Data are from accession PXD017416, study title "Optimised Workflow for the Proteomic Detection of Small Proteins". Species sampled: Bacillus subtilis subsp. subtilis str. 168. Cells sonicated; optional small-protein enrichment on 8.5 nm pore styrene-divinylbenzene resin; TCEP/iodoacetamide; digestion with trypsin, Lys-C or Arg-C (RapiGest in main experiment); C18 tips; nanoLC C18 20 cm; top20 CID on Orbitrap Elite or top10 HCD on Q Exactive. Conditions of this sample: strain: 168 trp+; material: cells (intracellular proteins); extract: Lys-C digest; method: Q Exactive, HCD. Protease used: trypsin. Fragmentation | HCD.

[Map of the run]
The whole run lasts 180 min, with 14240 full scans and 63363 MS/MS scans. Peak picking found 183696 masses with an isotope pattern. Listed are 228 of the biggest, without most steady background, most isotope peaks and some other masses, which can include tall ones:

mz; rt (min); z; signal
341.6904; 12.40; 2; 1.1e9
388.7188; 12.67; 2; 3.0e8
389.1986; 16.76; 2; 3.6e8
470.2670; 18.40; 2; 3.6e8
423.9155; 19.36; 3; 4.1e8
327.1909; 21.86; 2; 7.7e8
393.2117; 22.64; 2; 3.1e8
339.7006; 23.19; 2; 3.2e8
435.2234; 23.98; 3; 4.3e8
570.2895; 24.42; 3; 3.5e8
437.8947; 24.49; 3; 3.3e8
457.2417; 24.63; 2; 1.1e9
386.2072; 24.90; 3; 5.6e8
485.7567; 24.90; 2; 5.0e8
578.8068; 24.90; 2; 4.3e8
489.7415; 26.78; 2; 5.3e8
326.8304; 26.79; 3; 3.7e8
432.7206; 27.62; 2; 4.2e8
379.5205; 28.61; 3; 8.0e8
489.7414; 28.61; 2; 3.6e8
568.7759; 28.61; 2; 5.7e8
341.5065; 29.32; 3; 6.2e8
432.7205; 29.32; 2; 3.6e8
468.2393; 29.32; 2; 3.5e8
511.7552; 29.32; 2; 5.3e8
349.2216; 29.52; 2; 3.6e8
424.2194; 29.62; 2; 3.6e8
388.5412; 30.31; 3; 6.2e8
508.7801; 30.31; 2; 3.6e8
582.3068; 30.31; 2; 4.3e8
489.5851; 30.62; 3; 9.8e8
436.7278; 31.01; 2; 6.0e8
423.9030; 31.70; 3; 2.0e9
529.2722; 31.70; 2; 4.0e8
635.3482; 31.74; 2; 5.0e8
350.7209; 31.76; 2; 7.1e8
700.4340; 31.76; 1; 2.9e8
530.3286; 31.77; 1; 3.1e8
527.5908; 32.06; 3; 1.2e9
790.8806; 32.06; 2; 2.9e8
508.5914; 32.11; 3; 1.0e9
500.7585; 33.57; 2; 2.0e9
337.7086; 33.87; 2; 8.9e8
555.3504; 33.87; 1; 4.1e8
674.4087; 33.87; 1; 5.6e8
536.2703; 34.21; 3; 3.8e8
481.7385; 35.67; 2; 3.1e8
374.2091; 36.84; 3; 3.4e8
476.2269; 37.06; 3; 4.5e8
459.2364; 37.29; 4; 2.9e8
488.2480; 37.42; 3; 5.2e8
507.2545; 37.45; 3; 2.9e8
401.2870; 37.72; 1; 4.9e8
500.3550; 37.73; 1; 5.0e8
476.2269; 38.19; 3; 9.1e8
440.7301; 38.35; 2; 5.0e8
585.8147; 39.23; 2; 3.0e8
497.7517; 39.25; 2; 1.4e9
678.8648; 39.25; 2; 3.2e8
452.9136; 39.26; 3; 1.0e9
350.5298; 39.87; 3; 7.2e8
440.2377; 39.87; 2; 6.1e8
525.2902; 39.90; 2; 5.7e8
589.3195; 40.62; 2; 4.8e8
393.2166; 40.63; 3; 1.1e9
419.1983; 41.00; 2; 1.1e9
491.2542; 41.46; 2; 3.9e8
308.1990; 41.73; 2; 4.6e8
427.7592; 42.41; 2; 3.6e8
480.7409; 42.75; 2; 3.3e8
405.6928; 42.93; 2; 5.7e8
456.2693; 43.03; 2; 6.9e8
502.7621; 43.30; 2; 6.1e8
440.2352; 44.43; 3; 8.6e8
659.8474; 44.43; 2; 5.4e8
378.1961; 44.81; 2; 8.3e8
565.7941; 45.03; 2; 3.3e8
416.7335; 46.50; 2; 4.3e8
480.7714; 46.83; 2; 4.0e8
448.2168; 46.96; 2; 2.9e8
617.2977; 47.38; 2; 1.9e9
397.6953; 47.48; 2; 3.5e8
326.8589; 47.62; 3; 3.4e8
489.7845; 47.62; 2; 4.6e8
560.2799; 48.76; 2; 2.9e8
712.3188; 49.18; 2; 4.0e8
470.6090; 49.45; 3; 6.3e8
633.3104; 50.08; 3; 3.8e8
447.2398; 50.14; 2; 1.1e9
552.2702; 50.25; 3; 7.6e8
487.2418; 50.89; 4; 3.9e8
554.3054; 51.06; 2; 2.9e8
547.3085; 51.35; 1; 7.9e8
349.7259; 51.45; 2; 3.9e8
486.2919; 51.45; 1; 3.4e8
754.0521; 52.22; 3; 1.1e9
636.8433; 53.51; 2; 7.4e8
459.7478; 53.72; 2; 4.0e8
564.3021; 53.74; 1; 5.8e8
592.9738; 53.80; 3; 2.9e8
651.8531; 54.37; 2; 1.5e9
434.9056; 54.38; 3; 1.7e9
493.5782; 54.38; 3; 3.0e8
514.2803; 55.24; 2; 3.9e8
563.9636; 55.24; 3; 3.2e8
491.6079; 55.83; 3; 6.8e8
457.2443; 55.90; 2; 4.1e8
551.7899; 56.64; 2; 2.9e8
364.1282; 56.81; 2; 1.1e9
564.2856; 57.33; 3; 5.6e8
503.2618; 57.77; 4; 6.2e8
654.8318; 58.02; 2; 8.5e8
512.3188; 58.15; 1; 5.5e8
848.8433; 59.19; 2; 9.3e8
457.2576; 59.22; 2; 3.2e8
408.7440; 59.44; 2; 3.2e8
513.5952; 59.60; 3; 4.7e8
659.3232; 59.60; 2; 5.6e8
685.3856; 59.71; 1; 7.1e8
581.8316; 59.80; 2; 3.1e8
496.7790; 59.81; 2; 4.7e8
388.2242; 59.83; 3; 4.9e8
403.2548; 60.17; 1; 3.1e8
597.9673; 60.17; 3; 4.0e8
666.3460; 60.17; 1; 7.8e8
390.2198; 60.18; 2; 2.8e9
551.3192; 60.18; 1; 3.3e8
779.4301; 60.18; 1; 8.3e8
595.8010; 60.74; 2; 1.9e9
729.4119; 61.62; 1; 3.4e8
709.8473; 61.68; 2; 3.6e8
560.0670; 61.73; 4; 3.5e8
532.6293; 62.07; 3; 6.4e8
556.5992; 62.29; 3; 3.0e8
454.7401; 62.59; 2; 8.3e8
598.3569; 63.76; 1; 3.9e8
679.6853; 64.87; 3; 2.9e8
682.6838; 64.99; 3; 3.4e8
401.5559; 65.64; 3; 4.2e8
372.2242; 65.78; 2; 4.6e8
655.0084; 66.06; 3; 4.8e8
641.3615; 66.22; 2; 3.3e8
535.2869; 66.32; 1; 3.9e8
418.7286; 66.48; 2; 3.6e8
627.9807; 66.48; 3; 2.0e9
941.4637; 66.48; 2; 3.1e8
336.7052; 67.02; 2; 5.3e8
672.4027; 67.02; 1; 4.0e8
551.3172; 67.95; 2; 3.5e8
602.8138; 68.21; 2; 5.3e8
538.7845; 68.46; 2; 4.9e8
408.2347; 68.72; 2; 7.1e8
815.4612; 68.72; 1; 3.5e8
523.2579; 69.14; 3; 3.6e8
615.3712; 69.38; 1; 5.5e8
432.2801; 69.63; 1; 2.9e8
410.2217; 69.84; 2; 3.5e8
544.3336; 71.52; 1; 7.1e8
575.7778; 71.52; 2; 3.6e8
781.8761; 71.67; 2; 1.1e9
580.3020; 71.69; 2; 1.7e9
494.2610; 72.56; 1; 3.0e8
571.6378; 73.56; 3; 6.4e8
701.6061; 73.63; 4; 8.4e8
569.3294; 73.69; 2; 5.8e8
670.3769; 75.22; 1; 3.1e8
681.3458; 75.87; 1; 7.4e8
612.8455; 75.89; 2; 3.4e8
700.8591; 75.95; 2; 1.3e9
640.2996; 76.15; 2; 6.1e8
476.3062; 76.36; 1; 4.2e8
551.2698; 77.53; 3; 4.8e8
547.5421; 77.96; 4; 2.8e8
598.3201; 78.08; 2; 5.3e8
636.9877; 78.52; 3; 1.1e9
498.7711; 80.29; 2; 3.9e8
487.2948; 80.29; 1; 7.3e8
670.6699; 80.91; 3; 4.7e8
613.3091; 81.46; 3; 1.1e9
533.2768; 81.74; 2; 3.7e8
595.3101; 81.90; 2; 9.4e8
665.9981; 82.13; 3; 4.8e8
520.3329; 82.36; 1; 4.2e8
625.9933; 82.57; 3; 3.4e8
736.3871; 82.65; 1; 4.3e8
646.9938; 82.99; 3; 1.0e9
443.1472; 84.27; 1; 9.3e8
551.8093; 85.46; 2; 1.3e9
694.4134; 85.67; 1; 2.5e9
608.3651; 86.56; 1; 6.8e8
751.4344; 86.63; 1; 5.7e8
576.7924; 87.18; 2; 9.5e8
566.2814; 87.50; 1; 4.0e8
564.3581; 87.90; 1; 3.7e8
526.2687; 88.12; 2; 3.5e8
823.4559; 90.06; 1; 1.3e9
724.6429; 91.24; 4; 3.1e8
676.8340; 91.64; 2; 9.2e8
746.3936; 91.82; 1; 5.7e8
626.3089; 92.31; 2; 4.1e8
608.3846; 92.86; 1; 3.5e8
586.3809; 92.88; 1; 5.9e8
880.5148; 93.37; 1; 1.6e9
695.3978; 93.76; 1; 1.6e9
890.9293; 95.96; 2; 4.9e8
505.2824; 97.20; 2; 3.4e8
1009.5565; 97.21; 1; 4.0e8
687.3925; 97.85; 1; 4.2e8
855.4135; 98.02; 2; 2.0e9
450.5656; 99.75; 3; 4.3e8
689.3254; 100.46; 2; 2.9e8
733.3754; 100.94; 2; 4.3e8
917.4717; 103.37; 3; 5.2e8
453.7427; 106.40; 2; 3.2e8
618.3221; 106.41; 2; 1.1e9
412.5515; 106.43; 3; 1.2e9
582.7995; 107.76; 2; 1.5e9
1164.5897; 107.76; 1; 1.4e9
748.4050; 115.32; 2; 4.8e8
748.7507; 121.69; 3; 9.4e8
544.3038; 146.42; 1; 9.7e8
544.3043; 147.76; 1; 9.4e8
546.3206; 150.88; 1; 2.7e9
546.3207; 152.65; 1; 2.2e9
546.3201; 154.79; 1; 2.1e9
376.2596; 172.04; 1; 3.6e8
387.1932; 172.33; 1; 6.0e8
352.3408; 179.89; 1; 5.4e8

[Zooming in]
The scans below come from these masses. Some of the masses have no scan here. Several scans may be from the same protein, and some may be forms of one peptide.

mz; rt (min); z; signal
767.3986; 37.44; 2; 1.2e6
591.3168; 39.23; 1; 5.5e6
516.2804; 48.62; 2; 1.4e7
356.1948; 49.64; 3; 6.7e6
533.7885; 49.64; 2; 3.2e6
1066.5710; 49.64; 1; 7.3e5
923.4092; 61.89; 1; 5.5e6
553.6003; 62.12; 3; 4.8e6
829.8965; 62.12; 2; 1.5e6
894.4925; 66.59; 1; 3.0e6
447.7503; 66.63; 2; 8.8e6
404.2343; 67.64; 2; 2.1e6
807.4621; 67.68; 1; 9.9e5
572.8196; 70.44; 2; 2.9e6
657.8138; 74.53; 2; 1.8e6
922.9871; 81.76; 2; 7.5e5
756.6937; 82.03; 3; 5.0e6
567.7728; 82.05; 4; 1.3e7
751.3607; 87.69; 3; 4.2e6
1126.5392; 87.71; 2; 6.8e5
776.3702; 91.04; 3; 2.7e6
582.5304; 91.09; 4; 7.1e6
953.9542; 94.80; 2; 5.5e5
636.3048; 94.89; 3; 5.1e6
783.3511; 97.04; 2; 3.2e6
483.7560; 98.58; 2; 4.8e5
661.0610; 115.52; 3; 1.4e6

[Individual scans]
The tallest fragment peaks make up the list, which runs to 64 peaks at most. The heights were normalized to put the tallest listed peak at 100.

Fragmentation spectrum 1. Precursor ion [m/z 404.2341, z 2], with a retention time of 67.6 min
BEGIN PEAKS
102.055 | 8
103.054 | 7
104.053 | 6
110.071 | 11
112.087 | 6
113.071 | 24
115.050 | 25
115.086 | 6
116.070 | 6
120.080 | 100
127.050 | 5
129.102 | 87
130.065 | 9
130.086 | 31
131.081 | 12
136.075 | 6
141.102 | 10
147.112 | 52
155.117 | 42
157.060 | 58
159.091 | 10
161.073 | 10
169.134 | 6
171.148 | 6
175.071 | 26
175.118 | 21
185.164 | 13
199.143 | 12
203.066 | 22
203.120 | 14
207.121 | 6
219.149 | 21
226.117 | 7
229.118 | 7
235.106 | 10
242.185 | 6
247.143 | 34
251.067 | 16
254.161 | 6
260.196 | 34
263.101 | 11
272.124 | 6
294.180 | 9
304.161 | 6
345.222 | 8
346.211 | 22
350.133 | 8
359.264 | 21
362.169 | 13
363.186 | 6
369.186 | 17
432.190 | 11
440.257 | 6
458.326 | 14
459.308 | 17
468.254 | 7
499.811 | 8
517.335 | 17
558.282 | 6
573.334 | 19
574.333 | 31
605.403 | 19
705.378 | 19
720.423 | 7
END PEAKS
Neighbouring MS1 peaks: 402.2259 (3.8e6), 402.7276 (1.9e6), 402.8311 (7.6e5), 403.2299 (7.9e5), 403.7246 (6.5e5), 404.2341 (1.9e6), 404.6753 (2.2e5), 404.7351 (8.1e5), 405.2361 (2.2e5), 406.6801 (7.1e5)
Likeliest peptide: SDFVVIK (secure, 99%)
Source protein: Transcription attenuation protein MtrB (mtrB, P19466)
Annotation: 120.08 = immonium F, 129.10 = y1-H2O, 130.09 = y1-NH3, 147.11 = y1, 175.07 = a2, 203.07 = b2, 242.19 = y2-H2O, 260.20 = y2, 346.21 = int(FVV), 350.13 = b3, 359.26 = y3, 362.17 = int(DFV), 605.40 = y5, 720.42 = y6

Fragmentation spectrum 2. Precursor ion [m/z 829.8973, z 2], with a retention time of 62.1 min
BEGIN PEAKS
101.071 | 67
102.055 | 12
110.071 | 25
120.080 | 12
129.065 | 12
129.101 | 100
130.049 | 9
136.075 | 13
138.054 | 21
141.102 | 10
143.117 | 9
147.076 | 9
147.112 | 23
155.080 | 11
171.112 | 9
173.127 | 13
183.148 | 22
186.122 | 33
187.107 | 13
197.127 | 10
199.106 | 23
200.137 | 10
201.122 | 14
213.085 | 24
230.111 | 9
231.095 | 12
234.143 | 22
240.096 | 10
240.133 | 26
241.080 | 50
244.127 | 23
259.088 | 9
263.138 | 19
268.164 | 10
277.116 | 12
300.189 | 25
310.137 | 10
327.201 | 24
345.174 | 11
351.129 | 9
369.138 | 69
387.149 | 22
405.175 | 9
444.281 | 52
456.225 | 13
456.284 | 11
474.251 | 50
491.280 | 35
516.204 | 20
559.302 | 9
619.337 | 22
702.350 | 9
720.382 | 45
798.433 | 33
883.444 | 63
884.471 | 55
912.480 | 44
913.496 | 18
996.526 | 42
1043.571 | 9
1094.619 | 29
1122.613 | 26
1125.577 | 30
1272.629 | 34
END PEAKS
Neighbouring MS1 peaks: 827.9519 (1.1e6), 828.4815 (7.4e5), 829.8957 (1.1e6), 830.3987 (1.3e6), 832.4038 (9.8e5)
Likeliest peptide: EEQFEIYTQKESK (secure, 99%)
Source protein: Pyruvate dehydrogenase E1 component subunit alpha (pdhA, P21881)
Annotation: 101.07 = immonium Q, 102.06 = a1, 120.08 = immonium F, 129.10 = y1-H2O, 136.08 = immonium Y, 147.11 = y1, 231.10 = a2, 234.14 = y2, 241.08 = b2-H2O, 259.09 = b2, 345.17 = y3-H2O, 369.14 = b3-H2O, 387.15 = b3, 405.18 = int(EQF), 474.25 = y4-NH3, 491.28 = y4, 516.20 = b4-H2O, 619.34 = y5, 720.38 = y6, 883.44 = y7, 996.53 = y8, 1125.58 = y9, 1272.63 = y10

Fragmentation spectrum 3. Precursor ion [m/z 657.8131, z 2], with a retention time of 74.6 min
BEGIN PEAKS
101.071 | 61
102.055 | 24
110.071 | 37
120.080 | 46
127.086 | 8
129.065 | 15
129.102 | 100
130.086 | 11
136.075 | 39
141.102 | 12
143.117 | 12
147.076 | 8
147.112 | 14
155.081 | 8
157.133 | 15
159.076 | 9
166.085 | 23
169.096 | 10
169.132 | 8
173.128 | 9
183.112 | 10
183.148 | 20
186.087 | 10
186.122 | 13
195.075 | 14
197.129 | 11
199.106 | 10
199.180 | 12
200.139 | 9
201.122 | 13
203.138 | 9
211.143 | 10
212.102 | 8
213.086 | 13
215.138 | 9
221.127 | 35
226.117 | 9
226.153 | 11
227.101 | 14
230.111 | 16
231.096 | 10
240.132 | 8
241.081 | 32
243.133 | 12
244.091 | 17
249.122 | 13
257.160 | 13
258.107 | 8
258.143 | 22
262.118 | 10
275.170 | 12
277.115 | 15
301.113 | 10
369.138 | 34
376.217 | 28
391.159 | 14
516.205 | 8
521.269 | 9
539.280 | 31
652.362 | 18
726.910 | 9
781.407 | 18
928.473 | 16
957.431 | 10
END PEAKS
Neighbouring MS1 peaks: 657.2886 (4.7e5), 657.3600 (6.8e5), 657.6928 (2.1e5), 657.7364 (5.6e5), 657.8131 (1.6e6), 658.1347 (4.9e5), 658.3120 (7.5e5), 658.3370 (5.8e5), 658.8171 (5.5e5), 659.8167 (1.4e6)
Compared with scan 2, the neutral mass is about 344.17 Da lighter. Recurring here: that scan's y1. Shifted by that mass: that scan's y5 to 275.17 (y2 here), y6 to 376.22 (y3 here), y7 to 539.28 (y4 here), y8 to 652.36 (y5 here), y9 to 781.41 (y6 here).
Likeliest peptide: EEQFEIYTQK (secure, 99%)
Source protein: Pyruvate dehydrogenase E1 component subunit alpha (pdhA, P21881)
Annotation: 101.07 = immonium Q, 102.06 = a1, 120.08 = immonium F, 129.10 = y1-H2O, 130.09 = y1-NH3, 136.08 = immonium Y, 147.11 = y1, 231.10 = a2, 241.08 = b2-H2O, 257.16 = y2-H2O, 258.14 = y2-NH3, 275.17 = y2, 369.14 = b3-H2O, 376.22 = y3, 516.21 = b4-H2O, 521.27 = y4-H2O, 539.28 = y4, 652.36 = y5, 781.41 = y6, 928.47 = y7

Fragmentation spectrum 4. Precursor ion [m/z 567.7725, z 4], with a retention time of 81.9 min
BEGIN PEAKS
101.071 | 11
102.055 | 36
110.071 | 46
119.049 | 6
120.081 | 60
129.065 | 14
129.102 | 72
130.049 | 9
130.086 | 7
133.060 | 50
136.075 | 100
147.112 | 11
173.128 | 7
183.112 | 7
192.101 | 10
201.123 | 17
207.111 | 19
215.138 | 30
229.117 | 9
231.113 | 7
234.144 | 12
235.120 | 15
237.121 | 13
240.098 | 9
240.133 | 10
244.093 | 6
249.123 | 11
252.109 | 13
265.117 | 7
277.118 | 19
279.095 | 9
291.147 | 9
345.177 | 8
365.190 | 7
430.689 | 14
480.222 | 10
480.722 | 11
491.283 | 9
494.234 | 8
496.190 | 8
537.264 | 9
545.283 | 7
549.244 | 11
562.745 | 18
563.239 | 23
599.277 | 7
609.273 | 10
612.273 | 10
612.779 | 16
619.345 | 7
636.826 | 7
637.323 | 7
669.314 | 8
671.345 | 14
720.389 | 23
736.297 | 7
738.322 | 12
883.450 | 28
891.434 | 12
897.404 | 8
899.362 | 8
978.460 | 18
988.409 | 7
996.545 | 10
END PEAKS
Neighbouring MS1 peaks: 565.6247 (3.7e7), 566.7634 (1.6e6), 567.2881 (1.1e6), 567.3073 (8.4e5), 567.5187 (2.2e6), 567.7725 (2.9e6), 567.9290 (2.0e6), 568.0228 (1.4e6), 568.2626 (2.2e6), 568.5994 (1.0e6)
Likeliest peptide: M(ox)PHNLEEQFEIYTQKESK at M+1 (probable, 95%)
Source protein: Pyruvate dehydrogenase E1 component subunit alpha (pdhA, P21881)
Annotation: 101.07 = immonium Q, 102.06 = immonium E, 110.07 = immonium H, 120.08 = immonium F, 129.10 = y1-H2O, 130.09 = y1-NH3, 136.08 = immonium Y, 147.11 = y1, 234.14 = y2, 345.18 = y3-H2O, 365.19 = int(HNL), 491.28 = y4, 494.23 = int(HNLE), 496.19 = b4, 545.28 = b5-CH4SO, 562.75 = b9-H2O(2+), 563.24 = b9-NH3(2+), 609.27 = b5, 619.35 = y5, 636.83 = y10(2+), 637.32 = y10(2+) iso1, 720.39 = y6, 738.32 = b6, 883.45 = y7, 996.55 = y8

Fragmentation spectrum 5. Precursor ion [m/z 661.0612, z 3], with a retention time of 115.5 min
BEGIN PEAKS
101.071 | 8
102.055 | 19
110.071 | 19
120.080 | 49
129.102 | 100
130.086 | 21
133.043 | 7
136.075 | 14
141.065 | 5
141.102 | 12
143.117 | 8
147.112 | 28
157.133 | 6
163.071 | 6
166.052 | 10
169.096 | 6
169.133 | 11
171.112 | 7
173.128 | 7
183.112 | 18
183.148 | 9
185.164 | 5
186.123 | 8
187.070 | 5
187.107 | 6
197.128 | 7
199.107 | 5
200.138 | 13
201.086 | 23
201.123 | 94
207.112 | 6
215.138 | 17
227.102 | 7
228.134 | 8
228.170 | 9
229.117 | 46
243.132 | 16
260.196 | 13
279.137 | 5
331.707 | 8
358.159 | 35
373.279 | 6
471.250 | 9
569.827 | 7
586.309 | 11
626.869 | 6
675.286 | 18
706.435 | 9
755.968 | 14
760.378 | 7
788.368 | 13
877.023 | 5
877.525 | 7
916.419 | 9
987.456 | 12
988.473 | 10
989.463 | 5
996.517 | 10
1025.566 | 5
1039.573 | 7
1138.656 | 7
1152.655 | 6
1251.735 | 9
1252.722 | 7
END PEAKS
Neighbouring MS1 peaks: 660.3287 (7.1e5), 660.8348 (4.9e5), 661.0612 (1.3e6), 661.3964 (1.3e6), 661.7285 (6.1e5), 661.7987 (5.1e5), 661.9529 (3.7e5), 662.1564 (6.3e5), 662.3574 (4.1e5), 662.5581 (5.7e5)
Likeliest peptide: TQIPVVGDSKIVLQELIK at M+1 (outside chance, 30%); else TIQPVVGDSKIVLQELIK at M+1 (outside chance, 10%); else none of these (uncertain, 60%)
The order of two neighbouring residues is in doubt.
Source protein: Acetolactate synthase large subunit (ilvB, P37251), if the peptide is right
Annotation (first sequence): 101.07 = immonium Q, 102.06 = immonium E, 129.10 = y1-H2O, 130.09 = y1-NH3, 147.11 = y1, 260.20 = y2, 373.28 = y3, 569.83 = b11(2+), 1025.57 = b10, 1138.66 = b11

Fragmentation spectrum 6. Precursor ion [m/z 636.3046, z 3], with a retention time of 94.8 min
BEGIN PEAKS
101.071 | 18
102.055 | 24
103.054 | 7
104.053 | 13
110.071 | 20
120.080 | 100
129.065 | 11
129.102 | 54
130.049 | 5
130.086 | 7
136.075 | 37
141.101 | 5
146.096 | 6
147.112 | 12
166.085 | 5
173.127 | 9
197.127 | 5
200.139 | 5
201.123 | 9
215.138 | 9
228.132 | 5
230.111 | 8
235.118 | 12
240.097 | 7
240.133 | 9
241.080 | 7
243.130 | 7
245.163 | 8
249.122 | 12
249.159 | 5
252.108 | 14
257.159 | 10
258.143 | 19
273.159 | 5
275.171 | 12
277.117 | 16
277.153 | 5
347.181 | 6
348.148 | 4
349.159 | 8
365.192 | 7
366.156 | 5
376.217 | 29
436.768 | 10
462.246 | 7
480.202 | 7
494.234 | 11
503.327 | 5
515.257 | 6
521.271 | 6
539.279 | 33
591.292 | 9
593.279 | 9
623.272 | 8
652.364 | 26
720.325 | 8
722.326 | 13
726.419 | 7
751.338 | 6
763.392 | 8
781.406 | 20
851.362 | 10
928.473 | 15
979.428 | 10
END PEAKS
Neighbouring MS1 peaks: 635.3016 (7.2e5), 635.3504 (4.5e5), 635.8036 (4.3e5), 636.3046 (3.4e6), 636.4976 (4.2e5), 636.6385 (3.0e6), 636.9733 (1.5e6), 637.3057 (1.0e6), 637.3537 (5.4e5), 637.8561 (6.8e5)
Relative to scan 3, the neutral mass is about 592.28 Da heavier. Shared peaks include that scan's y1, y2, y3, y4, y5, y6 and y7.
Likeliest peptide: MPHNLEEQFEIYTQK (secure, 99%)
Source protein: Pyruvate dehydrogenase E1 component subunit alpha (pdhA, P21881)
Annotation: 101.07 = immonium Q, 102.06 = immonium E, 104.05 = immonium M, 110.07 = immonium H, 120.08 = immonium F, 129.10 = y1-H2O, 130.09 = y1-NH3, 136.08 = immonium Y, 147.11 = y1, 200.14 = int(NL-CO), 228.13 = int(NL), 230.11 = int(TQ), 235.12 = int(PH), 249.12 = int(FE-CO), 249.16 = int(IY-CO), 252.11 = int(HN), 257.16 = y2-H2O, 258.14 = y2-NH3, 275.17 = y2, 277.12 = int(FE), 277.15 = int(IY), 348.15 = b3-H2O, 349.16 = int(PHN), 365.19 = int(HNL), 366.16 = b3, 376.22 = y3, 462.25 = int(PHNL), 480.20 = b4, 494.23 = int(HNLE), 521.27 = y4-H2O, 539.28 = y4, 593.28 = b5, 652.36 = y5, 720.33 = int(PHNLEE), 722.33 = b6, 763.39 = y6-H2O, 781.41 = y6, 851.36 = b7, 928.47 = y7, 979.43 = b8

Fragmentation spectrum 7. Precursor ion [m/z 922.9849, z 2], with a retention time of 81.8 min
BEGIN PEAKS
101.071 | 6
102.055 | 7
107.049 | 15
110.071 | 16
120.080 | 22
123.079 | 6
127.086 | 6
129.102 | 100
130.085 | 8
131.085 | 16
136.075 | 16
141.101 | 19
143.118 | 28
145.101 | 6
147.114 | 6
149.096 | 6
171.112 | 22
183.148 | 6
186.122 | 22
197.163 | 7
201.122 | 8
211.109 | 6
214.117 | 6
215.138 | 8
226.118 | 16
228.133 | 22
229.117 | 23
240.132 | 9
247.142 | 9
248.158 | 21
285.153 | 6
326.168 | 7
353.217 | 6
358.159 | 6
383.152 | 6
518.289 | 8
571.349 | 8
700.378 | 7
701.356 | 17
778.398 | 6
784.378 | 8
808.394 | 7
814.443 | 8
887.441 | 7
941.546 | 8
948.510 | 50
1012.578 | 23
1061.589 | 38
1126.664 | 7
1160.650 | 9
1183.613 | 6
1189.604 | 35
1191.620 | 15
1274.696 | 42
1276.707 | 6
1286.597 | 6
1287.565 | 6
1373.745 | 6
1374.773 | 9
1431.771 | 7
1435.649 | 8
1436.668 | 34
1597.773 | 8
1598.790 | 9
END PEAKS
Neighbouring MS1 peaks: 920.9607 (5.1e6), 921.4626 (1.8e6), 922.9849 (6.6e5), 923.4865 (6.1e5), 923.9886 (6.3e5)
Likeliest peptide: AVEDGVNVIGLTRGTDTK (probable, 90%)
Source protein: Transcription attenuation protein MtrB (mtrB, P19466)
Annotation: 102.06 = immonium E, 129.10 = y1-H2O, 130.09 = y1-NH3, 143.12 = a2, 147.11 = y1, 171.11 = b2, 248.16 = y2, 778.40 = y7, 784.38 = b8, 948.51 = y9, 1061.59 = y10, 1160.65 = y11, 1274.70 = y12, 1373.75 = y13

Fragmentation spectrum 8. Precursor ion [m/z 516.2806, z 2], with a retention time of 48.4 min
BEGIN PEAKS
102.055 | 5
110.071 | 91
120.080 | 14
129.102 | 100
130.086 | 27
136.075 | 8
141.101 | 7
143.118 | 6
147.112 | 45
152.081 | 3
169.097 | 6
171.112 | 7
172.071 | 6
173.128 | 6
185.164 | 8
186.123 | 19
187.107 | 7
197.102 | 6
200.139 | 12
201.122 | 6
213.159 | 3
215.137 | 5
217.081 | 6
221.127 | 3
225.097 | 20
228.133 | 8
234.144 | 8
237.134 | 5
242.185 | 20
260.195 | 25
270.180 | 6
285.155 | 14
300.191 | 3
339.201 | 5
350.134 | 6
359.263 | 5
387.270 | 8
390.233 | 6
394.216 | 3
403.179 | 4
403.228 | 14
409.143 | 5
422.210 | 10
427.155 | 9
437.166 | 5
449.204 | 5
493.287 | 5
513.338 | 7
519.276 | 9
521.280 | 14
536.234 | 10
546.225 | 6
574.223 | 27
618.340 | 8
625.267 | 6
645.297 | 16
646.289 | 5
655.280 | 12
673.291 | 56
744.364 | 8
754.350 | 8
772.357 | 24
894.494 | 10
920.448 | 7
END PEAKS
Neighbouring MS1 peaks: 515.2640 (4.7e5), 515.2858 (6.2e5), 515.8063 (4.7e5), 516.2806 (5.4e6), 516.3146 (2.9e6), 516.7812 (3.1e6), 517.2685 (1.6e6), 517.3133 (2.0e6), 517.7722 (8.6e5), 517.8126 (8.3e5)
Compared with scan 1, this peptide measures about 224.09 Da heavier. Shared peaks include scan 1's y1, y2 and y3. Shifted by that mass: scan 1's b2 to 427.16 (b4 here), b3 to 574.22 (b5 here).
Likeliest peptide: HSSDFVVIK (secure, 99%)
Source protein: Transcription attenuation protein MtrB (mtrB, P19466)
Annotation: 110.07 = immonium H, 120.08 = immonium F, 129.10 = y1-H2O, 130.09 = y1-NH3, 147.11 = y1, 185.16 = int(VI-CO), 197.10 = a2, 213.16 = int(VI), 225.10 = b2, 242.19 = y2-H2O, 260.20 = y2, 350.13 = int(SDF), 359.26 = y3, 409.14 = b4-H2O, 427.16 = b4, 437.17 = int(SSDF), 449.20 = int(SDFV), 546.23 = a5, 574.22 = b5, 645.30 = a6, 655.28 = b6-H2O, 673.29 = b6, 744.36 = a7, 754.35 = b7-H2O, 772.36 = b7, 894.49 = y8

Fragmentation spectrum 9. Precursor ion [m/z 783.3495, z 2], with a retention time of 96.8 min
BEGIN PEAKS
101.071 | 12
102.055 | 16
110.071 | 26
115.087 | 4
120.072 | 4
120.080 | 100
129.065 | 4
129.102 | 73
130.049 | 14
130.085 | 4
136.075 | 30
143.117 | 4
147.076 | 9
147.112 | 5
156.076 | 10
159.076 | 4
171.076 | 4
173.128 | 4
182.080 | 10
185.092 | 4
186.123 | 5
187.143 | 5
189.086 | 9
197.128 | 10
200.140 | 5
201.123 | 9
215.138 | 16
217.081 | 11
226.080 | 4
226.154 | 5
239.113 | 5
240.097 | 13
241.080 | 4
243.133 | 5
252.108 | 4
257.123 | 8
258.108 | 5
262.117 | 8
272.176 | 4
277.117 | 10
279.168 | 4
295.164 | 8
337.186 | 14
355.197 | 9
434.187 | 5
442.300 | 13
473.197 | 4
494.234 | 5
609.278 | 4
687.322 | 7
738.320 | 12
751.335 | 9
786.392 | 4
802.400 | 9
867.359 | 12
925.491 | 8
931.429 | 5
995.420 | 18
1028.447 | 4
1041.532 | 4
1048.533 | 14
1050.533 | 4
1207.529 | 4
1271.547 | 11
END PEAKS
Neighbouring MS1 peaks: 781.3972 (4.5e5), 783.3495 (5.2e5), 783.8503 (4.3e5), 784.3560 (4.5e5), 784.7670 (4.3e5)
Likeliest peptide: M(ox)PHNLEEQFEIY (favoured, 75%); else none of these (outside chance, 25%)
Source protein: Pyruvate dehydrogenase E1 component subunit alpha (pdhA, P21881), if the peptide is right
Annotation: 101.07 = immonium Q, 102.06 = immonium E, 110.07 = immonium H, 120.08 = immonium F, 136.08 = immonium Y, 182.08 = y1, 295.16 = y2, 434.19 = b7(2+), 494.23 = int(HNLE), 609.28 = b5, 738.32 = b6, 867.36 = b7, 995.42 = b8, 1207.53 = b10-CH4SO

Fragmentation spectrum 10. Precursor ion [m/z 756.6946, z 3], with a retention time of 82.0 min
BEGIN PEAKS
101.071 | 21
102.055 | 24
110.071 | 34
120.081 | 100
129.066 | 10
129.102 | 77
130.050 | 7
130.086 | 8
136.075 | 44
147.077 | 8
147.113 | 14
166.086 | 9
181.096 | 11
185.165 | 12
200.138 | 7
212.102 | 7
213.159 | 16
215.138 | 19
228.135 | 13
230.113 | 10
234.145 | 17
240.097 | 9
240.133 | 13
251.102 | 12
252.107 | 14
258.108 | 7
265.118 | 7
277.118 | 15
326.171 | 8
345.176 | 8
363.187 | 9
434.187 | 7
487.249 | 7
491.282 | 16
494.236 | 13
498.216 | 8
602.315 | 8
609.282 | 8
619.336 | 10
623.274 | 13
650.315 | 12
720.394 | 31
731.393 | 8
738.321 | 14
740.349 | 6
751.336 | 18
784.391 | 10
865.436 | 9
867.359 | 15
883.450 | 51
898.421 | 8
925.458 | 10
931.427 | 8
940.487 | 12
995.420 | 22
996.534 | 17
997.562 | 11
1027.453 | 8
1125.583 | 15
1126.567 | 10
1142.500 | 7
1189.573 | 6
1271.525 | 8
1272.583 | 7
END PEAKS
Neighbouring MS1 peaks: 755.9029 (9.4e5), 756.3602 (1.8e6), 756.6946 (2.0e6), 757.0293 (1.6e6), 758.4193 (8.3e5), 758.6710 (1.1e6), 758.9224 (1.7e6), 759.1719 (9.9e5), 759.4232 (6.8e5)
Likeliest peptide: M(ox)PHNLEEQFEIYTQKESK at M+1 (secure, 98%)
Source protein: Pyruvate dehydrogenase E1 component subunit alpha (pdhA, P21881)
Annotation: 101.07 = immonium Q, 102.06 = immonium E, 110.07 = immonium H, 120.08 = immonium F, 129.10 = y1-H2O, 130.09 = y1-NH3, 136.08 = immonium Y, 147.11 = y1, 181.10 = b2-CH4SO, 200.14 = int(NL-CO), 212.10 = int(TQ-H2O), 228.14 = int(NL), 230.11 = int(TQ), 234.15 = y2, 240.10 = int(EQ-H2O), 252.11 = int(HN), 258.11 = int(EQ), 265.12 = int(YT), 277.12 = int(FE), 345.18 = y3-H2O, 363.19 = y3, 434.19 = b7(2+), 487.25 = int(TQKE), 491.28 = y4, 494.24 = int(HNLE), 498.22 = b8(2+), 602.32 = y5-NH3, 609.28 = b5, 619.34 = y5, 720.39 = y6, 738.32 = b6, 865.44 = y7-H2O, 867.36 = b7, 883.45 = y7, 931.43 = b8-CH4SO, 995.42 = b8, 996.53 = y8, 1125.58 = y9, 1142.50 = b9, 1271.53 = b10

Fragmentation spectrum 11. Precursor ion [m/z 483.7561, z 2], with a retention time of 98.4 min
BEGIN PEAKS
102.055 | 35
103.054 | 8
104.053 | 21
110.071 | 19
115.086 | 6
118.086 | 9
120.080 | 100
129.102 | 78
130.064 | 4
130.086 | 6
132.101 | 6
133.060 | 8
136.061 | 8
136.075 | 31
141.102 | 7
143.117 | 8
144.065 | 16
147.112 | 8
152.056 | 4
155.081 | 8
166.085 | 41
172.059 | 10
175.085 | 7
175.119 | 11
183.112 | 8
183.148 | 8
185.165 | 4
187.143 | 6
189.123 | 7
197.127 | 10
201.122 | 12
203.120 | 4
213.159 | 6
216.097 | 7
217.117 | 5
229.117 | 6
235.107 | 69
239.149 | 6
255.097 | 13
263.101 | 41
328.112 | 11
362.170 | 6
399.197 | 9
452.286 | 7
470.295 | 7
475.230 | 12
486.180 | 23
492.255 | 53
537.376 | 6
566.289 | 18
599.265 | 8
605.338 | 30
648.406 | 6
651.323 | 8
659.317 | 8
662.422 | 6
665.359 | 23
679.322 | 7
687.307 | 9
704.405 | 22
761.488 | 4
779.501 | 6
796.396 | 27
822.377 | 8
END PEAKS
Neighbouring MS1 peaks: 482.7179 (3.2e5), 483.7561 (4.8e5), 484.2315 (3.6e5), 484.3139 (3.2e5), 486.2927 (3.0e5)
Likeliest peptide: DFVLPGYR (probable, 95%)
Source protein: Pyruvate dehydrogenase E1 component subunit alpha (pdhA, P21881)
Annotation: 120.08 = immonium F, 136.08 = immonium Y, 175.12 = y1, 235.11 = a2, 263.10 = b2, 362.17 = b3, 475.23 = y4-NH3, 492.26 = y4, 605.34 = y5, 704.41 = y6

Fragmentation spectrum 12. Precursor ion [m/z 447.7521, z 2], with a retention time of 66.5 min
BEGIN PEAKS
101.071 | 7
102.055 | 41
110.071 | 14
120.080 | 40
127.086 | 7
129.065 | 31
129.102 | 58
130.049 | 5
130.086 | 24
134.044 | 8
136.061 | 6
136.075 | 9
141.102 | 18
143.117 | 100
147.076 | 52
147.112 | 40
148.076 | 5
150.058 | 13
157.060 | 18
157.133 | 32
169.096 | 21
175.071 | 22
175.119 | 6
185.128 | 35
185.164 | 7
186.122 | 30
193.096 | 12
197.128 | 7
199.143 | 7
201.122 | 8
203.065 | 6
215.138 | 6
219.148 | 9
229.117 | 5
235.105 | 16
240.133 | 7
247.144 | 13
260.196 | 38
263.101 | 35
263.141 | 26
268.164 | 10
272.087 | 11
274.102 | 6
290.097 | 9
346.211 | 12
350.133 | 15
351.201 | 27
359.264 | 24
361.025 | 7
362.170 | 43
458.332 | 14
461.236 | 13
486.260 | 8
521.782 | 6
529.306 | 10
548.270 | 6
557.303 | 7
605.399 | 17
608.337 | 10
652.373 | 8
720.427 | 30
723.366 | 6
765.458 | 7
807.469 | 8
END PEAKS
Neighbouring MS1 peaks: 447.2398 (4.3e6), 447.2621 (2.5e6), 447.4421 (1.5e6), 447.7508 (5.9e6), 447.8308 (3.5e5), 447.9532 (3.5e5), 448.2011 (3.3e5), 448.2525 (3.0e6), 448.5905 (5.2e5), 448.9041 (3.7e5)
Compared with scan 1, the neutral mass is about 87.04 Da heavier. The peaks in common include that scan's y1, y2, y3, y5 and y6. Shifted by that mass: that scan's b2 to 290.10 (b3 here).
Likeliest peptide: SSDFVVIK (secure, 99%)
Source protein: Transcription attenuation protein MtrB (mtrB, P19466)
Annotation: 120.08 = immonium F, 129.10 = y1-H2O, 130.09 = y1-NH3, 147.08 = a2, 147.11 = y1, 157.06 = b2-H2O, 175.07 = b2, 260.20 = y2, 272.09 = b3-H2O, 290.10 = b3, 346.21 = int(FVV), 350.13 = int(SDF), 359.26 = y3, 362.17 = int(DFV), 458.33 = y4, 461.24 = int(DFVV), 605.40 = y5, 720.43 = y6

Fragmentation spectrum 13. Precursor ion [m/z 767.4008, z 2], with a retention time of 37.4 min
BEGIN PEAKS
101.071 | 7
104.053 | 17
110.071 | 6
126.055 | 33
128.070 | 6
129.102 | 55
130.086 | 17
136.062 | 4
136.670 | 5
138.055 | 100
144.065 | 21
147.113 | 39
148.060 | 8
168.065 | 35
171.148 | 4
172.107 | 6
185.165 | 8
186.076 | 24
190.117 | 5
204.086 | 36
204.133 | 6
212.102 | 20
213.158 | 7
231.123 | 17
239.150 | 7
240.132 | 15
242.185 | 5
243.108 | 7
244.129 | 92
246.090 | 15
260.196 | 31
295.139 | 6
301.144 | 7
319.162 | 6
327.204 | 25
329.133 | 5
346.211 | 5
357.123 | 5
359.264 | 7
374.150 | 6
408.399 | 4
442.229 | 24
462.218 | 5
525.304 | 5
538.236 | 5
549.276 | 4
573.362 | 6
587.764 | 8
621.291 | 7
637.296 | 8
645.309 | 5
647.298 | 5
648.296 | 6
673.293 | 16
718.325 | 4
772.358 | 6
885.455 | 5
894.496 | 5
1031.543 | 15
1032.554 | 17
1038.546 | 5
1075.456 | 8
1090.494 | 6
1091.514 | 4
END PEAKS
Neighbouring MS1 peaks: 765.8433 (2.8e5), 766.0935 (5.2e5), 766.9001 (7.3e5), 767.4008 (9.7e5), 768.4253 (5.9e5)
Likeliest peptide: MNQKHSSDFVVIK at M+1 (secure, 99%)
Source protein: Transcription attenuation protein MtrB (mtrB, P19466)
Annotation: 101.07 = immonium Q, 104.05 = immonium M, 110.07 = immonium H, 129.10 = y1-H2O, 130.09 = y1-NH3, 147.11 = y1, 242.19 = y2-H2O, 246.09 = b2, 260.20 = y2, 346.21 = int(FVV), 357.12 = b3-NH3, 359.26 = y3, 374.15 = b3, 538.24 = b9(2+), 587.76 = b10(2+), 621.29 = b5-H2O, 637.30 = b11(2+), 894.50 = y8, 1031.54 = y9, 1032.55 = y9 iso1, 1075.46 = b9

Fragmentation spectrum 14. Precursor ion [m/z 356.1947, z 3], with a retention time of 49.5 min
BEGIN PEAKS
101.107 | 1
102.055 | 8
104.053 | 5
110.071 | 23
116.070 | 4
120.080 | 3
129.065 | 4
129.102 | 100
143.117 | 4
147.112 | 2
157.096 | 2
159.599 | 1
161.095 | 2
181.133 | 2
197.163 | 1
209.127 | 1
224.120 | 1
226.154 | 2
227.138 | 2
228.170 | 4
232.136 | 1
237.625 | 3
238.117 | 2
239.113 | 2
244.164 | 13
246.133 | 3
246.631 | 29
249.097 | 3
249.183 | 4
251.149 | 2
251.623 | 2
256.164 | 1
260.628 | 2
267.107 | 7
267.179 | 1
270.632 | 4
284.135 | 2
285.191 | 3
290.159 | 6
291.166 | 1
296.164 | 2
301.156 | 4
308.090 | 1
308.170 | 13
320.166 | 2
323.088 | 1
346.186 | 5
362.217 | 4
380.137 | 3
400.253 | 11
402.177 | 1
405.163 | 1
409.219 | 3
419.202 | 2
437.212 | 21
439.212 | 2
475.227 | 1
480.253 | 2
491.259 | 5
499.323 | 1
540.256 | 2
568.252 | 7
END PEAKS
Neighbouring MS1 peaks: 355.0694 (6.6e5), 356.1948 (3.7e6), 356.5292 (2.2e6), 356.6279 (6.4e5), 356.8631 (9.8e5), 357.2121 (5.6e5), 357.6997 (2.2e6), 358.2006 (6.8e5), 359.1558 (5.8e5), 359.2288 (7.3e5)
Likeliest peptide: GLHEMVGVKP (secure, 99%)
Source protein: Acetolactate synthase large subunit (ilvB, P37251)
Annotation: 101.11 = immonium K, 102.06 = immonium E, 104.05 = immonium M, 110.07 = immonium H, 116.07 = y1, 143.12 = a2, 226.15 = y2-H2O, 227.14 = y2-NH3, 244.16 = y2, 256.16 = int(VGV), 285.19 = int(GVK), 290.16 = b3-H2O, 308.17 = b3, 400.25 = y4, 409.22 = a4, 419.20 = b4-H2O, 437.21 = b4, 499.32 = y5, 540.26 = a5, 568.25 = b5

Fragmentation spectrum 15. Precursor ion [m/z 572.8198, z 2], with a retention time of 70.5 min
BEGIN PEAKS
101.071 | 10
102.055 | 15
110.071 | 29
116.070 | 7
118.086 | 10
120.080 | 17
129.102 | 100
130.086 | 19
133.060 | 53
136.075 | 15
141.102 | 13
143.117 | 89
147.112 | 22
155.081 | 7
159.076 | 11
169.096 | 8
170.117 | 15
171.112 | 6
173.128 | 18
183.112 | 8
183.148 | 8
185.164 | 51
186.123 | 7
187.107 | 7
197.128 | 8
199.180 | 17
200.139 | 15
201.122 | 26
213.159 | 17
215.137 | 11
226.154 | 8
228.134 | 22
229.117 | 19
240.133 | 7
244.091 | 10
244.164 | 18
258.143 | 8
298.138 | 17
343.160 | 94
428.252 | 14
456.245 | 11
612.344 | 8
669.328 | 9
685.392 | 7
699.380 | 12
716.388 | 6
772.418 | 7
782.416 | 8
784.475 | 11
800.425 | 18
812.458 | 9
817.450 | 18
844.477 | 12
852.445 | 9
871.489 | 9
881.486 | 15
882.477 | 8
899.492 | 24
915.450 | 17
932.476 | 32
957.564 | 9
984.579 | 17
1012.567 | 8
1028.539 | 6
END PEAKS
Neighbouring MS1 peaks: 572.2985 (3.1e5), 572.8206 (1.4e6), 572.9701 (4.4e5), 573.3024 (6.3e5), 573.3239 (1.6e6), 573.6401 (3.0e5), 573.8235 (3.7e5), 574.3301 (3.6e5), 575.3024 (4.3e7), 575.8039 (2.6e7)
Likeliest peptide: VLDQRSISLN (secure, 99%)
Source protein: Pyruvate dehydrogenase E1 component subunit alpha (pdhA, P21881)
Annotation: 101.07 = immonium Q, 133.06 = y1, 185.16 = a2, 213.16 = b2, 228.13 = y2-H2O, 229.12 = y2-NH3, 428.25 = y4-H2O, 456.25 = b4, 612.34 = b5, 699.38 = b6, 800.43 = y7-NH3, 812.46 = b7, 817.45 = y7, 881.49 = b8-H2O, 899.49 = b8, 915.45 = y8-NH3, 932.48 = y8, 984.58 = a9, 1012.57 = b9, 1028.54 = y9-NH3

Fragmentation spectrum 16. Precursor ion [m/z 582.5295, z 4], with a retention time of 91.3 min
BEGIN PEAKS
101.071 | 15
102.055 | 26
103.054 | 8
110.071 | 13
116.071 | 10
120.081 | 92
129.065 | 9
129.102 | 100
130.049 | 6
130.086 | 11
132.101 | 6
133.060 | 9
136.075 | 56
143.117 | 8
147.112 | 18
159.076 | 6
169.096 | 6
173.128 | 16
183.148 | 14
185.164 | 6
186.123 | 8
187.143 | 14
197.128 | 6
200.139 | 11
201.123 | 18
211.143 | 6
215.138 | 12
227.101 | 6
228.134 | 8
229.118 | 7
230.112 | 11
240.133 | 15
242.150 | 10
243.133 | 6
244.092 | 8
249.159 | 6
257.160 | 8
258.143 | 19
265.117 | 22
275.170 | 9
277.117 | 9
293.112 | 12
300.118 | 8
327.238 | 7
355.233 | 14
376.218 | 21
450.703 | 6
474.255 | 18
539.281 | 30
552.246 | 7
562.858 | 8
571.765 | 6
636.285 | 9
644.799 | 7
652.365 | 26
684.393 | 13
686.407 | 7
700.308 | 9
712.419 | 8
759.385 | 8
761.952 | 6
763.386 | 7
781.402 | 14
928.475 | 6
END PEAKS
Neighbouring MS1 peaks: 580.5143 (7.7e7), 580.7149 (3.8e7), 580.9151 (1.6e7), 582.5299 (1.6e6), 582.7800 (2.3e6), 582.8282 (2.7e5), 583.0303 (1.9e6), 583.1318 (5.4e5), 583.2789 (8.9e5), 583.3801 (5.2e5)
Against scan 6, the neutral mass is about 420.20 Da heavier. The peaks in common include scan 6's y1, y2, y3, y4, y5, y6 and y7.
Likeliest peptide: YEKMPHNLEEQFEIYTQK (secure, 99%)
Source protein: Pyruvate dehydrogenase E1 component subunit alpha (pdhA, P21881)
Annotation: 101.07 = immonium Q, 102.06 = immonium E, 110.07 = immonium H, 120.08 = immonium F, 129.10 = y1-H2O, 130.09 = y1-NH3, 136.08 = immonium Y, 147.11 = y1, 200.14 = int(NL-CO), 215.14 = int(LE-CO), 228.13 = int(NL), 230.11 = int(TQ), 243.13 = int(LE), 257.16 = y2-H2O, 258.14 = y2-NH3, 265.12 = a2, 275.17 = y2, 277.12 = int(FE), 293.11 = b2, 376.22 = y3, 450.70 = b7(2+), 539.28 = y4, 552.25 = b4, 571.77 = b9(2+), 636.29 = b10(2+), 652.37 = y5, 781.40 = y6, 928.48 = y7

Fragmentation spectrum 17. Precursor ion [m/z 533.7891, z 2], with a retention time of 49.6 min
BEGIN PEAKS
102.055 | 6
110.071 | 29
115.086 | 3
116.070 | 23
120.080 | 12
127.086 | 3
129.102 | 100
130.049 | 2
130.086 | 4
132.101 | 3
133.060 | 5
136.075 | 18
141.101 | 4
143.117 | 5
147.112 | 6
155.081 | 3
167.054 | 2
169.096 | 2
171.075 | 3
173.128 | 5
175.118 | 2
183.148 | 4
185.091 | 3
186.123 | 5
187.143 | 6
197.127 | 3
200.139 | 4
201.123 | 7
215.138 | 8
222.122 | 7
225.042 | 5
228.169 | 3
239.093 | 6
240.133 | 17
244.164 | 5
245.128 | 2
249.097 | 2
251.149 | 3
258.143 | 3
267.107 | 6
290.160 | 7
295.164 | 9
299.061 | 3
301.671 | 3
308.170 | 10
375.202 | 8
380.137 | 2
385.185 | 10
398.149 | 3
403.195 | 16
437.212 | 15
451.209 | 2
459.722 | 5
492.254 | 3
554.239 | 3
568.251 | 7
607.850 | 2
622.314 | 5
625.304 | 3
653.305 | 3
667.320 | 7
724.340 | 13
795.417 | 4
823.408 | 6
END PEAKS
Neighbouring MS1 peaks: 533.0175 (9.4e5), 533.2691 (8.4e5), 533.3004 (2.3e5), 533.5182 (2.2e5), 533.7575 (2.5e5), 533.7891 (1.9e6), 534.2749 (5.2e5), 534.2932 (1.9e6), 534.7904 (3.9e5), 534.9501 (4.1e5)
The same neutral mass as scan 14, at another charge and at about the same time. Shared peaks include that scan's b3, b4, b5, y1 and y2.
Likeliest peptide: GLHEMVGVKP (secure, 99%)
Source protein: Acetolactate synthase large subunit (ilvB, P37251)
Annotation: 102.06 = immonium E, 110.07 = immonium H, 116.07 = y1, 143.12 = a2, 244.16 = y2, 290.16 = b3-H2O, 308.17 = b3, 380.14 = int(HEM-H2O), 398.15 = int(HEM), 437.21 = b4, 568.25 = b5, 667.32 = b6, 724.34 = b7, 795.42 = a8, 823.41 = b8

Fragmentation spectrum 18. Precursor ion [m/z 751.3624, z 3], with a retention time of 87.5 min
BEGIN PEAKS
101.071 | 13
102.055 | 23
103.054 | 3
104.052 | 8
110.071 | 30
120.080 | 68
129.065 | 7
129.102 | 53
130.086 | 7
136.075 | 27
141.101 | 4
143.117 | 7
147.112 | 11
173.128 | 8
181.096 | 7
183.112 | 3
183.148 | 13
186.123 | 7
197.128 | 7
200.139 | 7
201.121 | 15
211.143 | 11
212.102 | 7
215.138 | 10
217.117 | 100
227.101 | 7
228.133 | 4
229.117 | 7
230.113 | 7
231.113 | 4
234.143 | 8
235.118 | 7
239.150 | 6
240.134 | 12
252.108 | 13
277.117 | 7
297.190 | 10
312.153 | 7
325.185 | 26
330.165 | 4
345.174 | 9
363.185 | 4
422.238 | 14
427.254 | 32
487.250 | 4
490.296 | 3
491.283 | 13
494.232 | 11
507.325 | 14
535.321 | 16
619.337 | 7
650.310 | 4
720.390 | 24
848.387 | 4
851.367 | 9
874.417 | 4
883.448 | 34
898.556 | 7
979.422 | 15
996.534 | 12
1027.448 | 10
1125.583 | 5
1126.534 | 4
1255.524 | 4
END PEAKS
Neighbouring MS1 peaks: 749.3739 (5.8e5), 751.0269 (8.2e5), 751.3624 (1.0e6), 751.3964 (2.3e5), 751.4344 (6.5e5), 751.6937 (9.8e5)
Likeliest peptide: MPHNLEEQFEIYTQKESK at M+1 (secure, 99%)
Source protein: Pyruvate dehydrogenase E1 component subunit alpha (pdhA, P21881)
Annotation: 101.07 = immonium Q, 102.06 = immonium E, 104.05 = immonium M, 110.07 = immonium H, 120.08 = immonium F, 129.10 = y1-H2O, 130.09 = y1-NH3, 136.08 = immonium Y, 147.11 = y1, 200.14 = int(NL-CO), 212.10 = int(TQ-H2O), 217.12 = y2-NH3, 228.13 = int(NL), 230.11 = int(TQ), 234.14 = y2, 235.12 = int(PH), 252.11 = int(HN), 277.12 = int(FE), 345.17 = y3-H2O, 363.19 = y3, 487.25 = int(TQKE), 491.28 = y4, 494.23 = int(HNLE), 619.34 = y5, 720.39 = y6, 851.37 = b7, 883.45 = y7, 979.42 = b8, 996.53 = y8, 1125.58 = y9, 1255.52 = b10

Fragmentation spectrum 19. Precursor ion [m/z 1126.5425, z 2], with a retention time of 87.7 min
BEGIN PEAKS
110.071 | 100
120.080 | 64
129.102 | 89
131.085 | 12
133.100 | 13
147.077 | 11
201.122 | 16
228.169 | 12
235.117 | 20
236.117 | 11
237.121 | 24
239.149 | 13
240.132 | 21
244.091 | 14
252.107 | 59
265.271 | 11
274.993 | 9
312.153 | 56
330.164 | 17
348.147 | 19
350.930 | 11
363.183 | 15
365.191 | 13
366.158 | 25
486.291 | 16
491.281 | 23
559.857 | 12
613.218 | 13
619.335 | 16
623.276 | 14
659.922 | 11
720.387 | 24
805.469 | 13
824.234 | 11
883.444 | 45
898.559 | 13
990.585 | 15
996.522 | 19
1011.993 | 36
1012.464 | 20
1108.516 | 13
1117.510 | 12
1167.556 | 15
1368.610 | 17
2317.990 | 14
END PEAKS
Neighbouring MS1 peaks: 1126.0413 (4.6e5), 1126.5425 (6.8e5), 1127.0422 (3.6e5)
Likeliest peptide: MPHNLEEQFEIYTQKESK at M+1 (probable, 90%)
Source protein: Pyruvate dehydrogenase E1 component subunit alpha (pdhA, P21881)
Annotation: 110.07 = immonium H, 120.08 = immonium F, 129.10 = y1-H2O, 235.12 = int(PH), 252.11 = int(HN), 348.15 = b3-H2O, 363.18 = y3, 365.19 = int(HNL), 366.16 = b3, 491.28 = y4, 619.34 = y5, 720.39 = y6, 883.44 = y7, 996.52 = y8, 1011.99 = y16(2+), 1117.51 = precursor-NH3(2+), 1368.61 = b11

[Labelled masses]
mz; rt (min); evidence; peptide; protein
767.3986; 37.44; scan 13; MNQKHSSDFVVIK at M+1; mtrB
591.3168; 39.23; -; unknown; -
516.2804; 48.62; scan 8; HSSDFVVIK; mtrB
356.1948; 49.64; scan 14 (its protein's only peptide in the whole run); GLHEMVGVKP; ilvB (rests on one peptide)
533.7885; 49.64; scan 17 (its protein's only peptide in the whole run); GLHEMVGVKP; ilvB (rests on one peptide)
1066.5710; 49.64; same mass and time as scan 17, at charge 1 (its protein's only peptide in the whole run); GLHEMVGVKP; ilvB (rests on one peptide)
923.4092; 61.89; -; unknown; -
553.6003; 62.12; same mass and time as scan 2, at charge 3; EEQFEIYTQKESK; pdhA
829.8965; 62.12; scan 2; EEQFEIYTQKESK; pdhA
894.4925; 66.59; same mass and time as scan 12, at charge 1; SSDFVVIK; mtrB
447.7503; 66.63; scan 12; SSDFVVIK; mtrB
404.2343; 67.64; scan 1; SDFVVIK; mtrB
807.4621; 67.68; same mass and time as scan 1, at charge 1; SDFVVIK; mtrB
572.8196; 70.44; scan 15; VLDQRSISLN; pdhA
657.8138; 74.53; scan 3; EEQFEIYTQK; pdhA
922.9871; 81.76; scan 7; AVEDGVNVIGLTRGTDTK; mtrB
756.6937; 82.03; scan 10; M(ox)PHNLEEQFEIYTQKESK at M+1; pdhA
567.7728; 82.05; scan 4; M(ox)PHNLEEQFEIYTQKESK at M+1; pdhA
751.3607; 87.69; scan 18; MPHNLEEQFEIYTQKESK at M+1; pdhA
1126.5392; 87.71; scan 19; MPHNLEEQFEIYTQKESK at M+1; pdhA
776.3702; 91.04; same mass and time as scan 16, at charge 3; YEKMPHNLEEQFEIYTQK; pdhA
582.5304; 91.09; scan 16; YEKMPHNLEEQFEIYTQK; pdhA
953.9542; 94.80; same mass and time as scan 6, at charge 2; MPHNLEEQFEIYTQK; pdhA
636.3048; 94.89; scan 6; MPHNLEEQFEIYTQK; pdhA
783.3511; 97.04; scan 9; M(ox)PHNLEEQFEIY (uncertain); pdhA, if the peptide is right
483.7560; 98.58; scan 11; DFVLPGYR; pdhA
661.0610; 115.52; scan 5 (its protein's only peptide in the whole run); TQIPVVGDSKIVLQELIK at M+1 (only a guess); ilvB, if the peptide is right (rests on one peptide)

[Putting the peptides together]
- Scans 1, 7, 8, 12 and 13: 5 peptides of Transcription attenuation protein MtrB (mtrB, P19466). These scans cover residues 1-31 of its 75 residues.
- Scans 2, 3, 4, 6, 10, 11, 15, 16, 18 and 19: 7 peptides of Pyruvate dehydrogenase E1 component subunit alpha (pdhA, P21881). These scans cover residues 61-70, 99-106 and 351-371 of its 371 residues. Scan 9 may belong here too.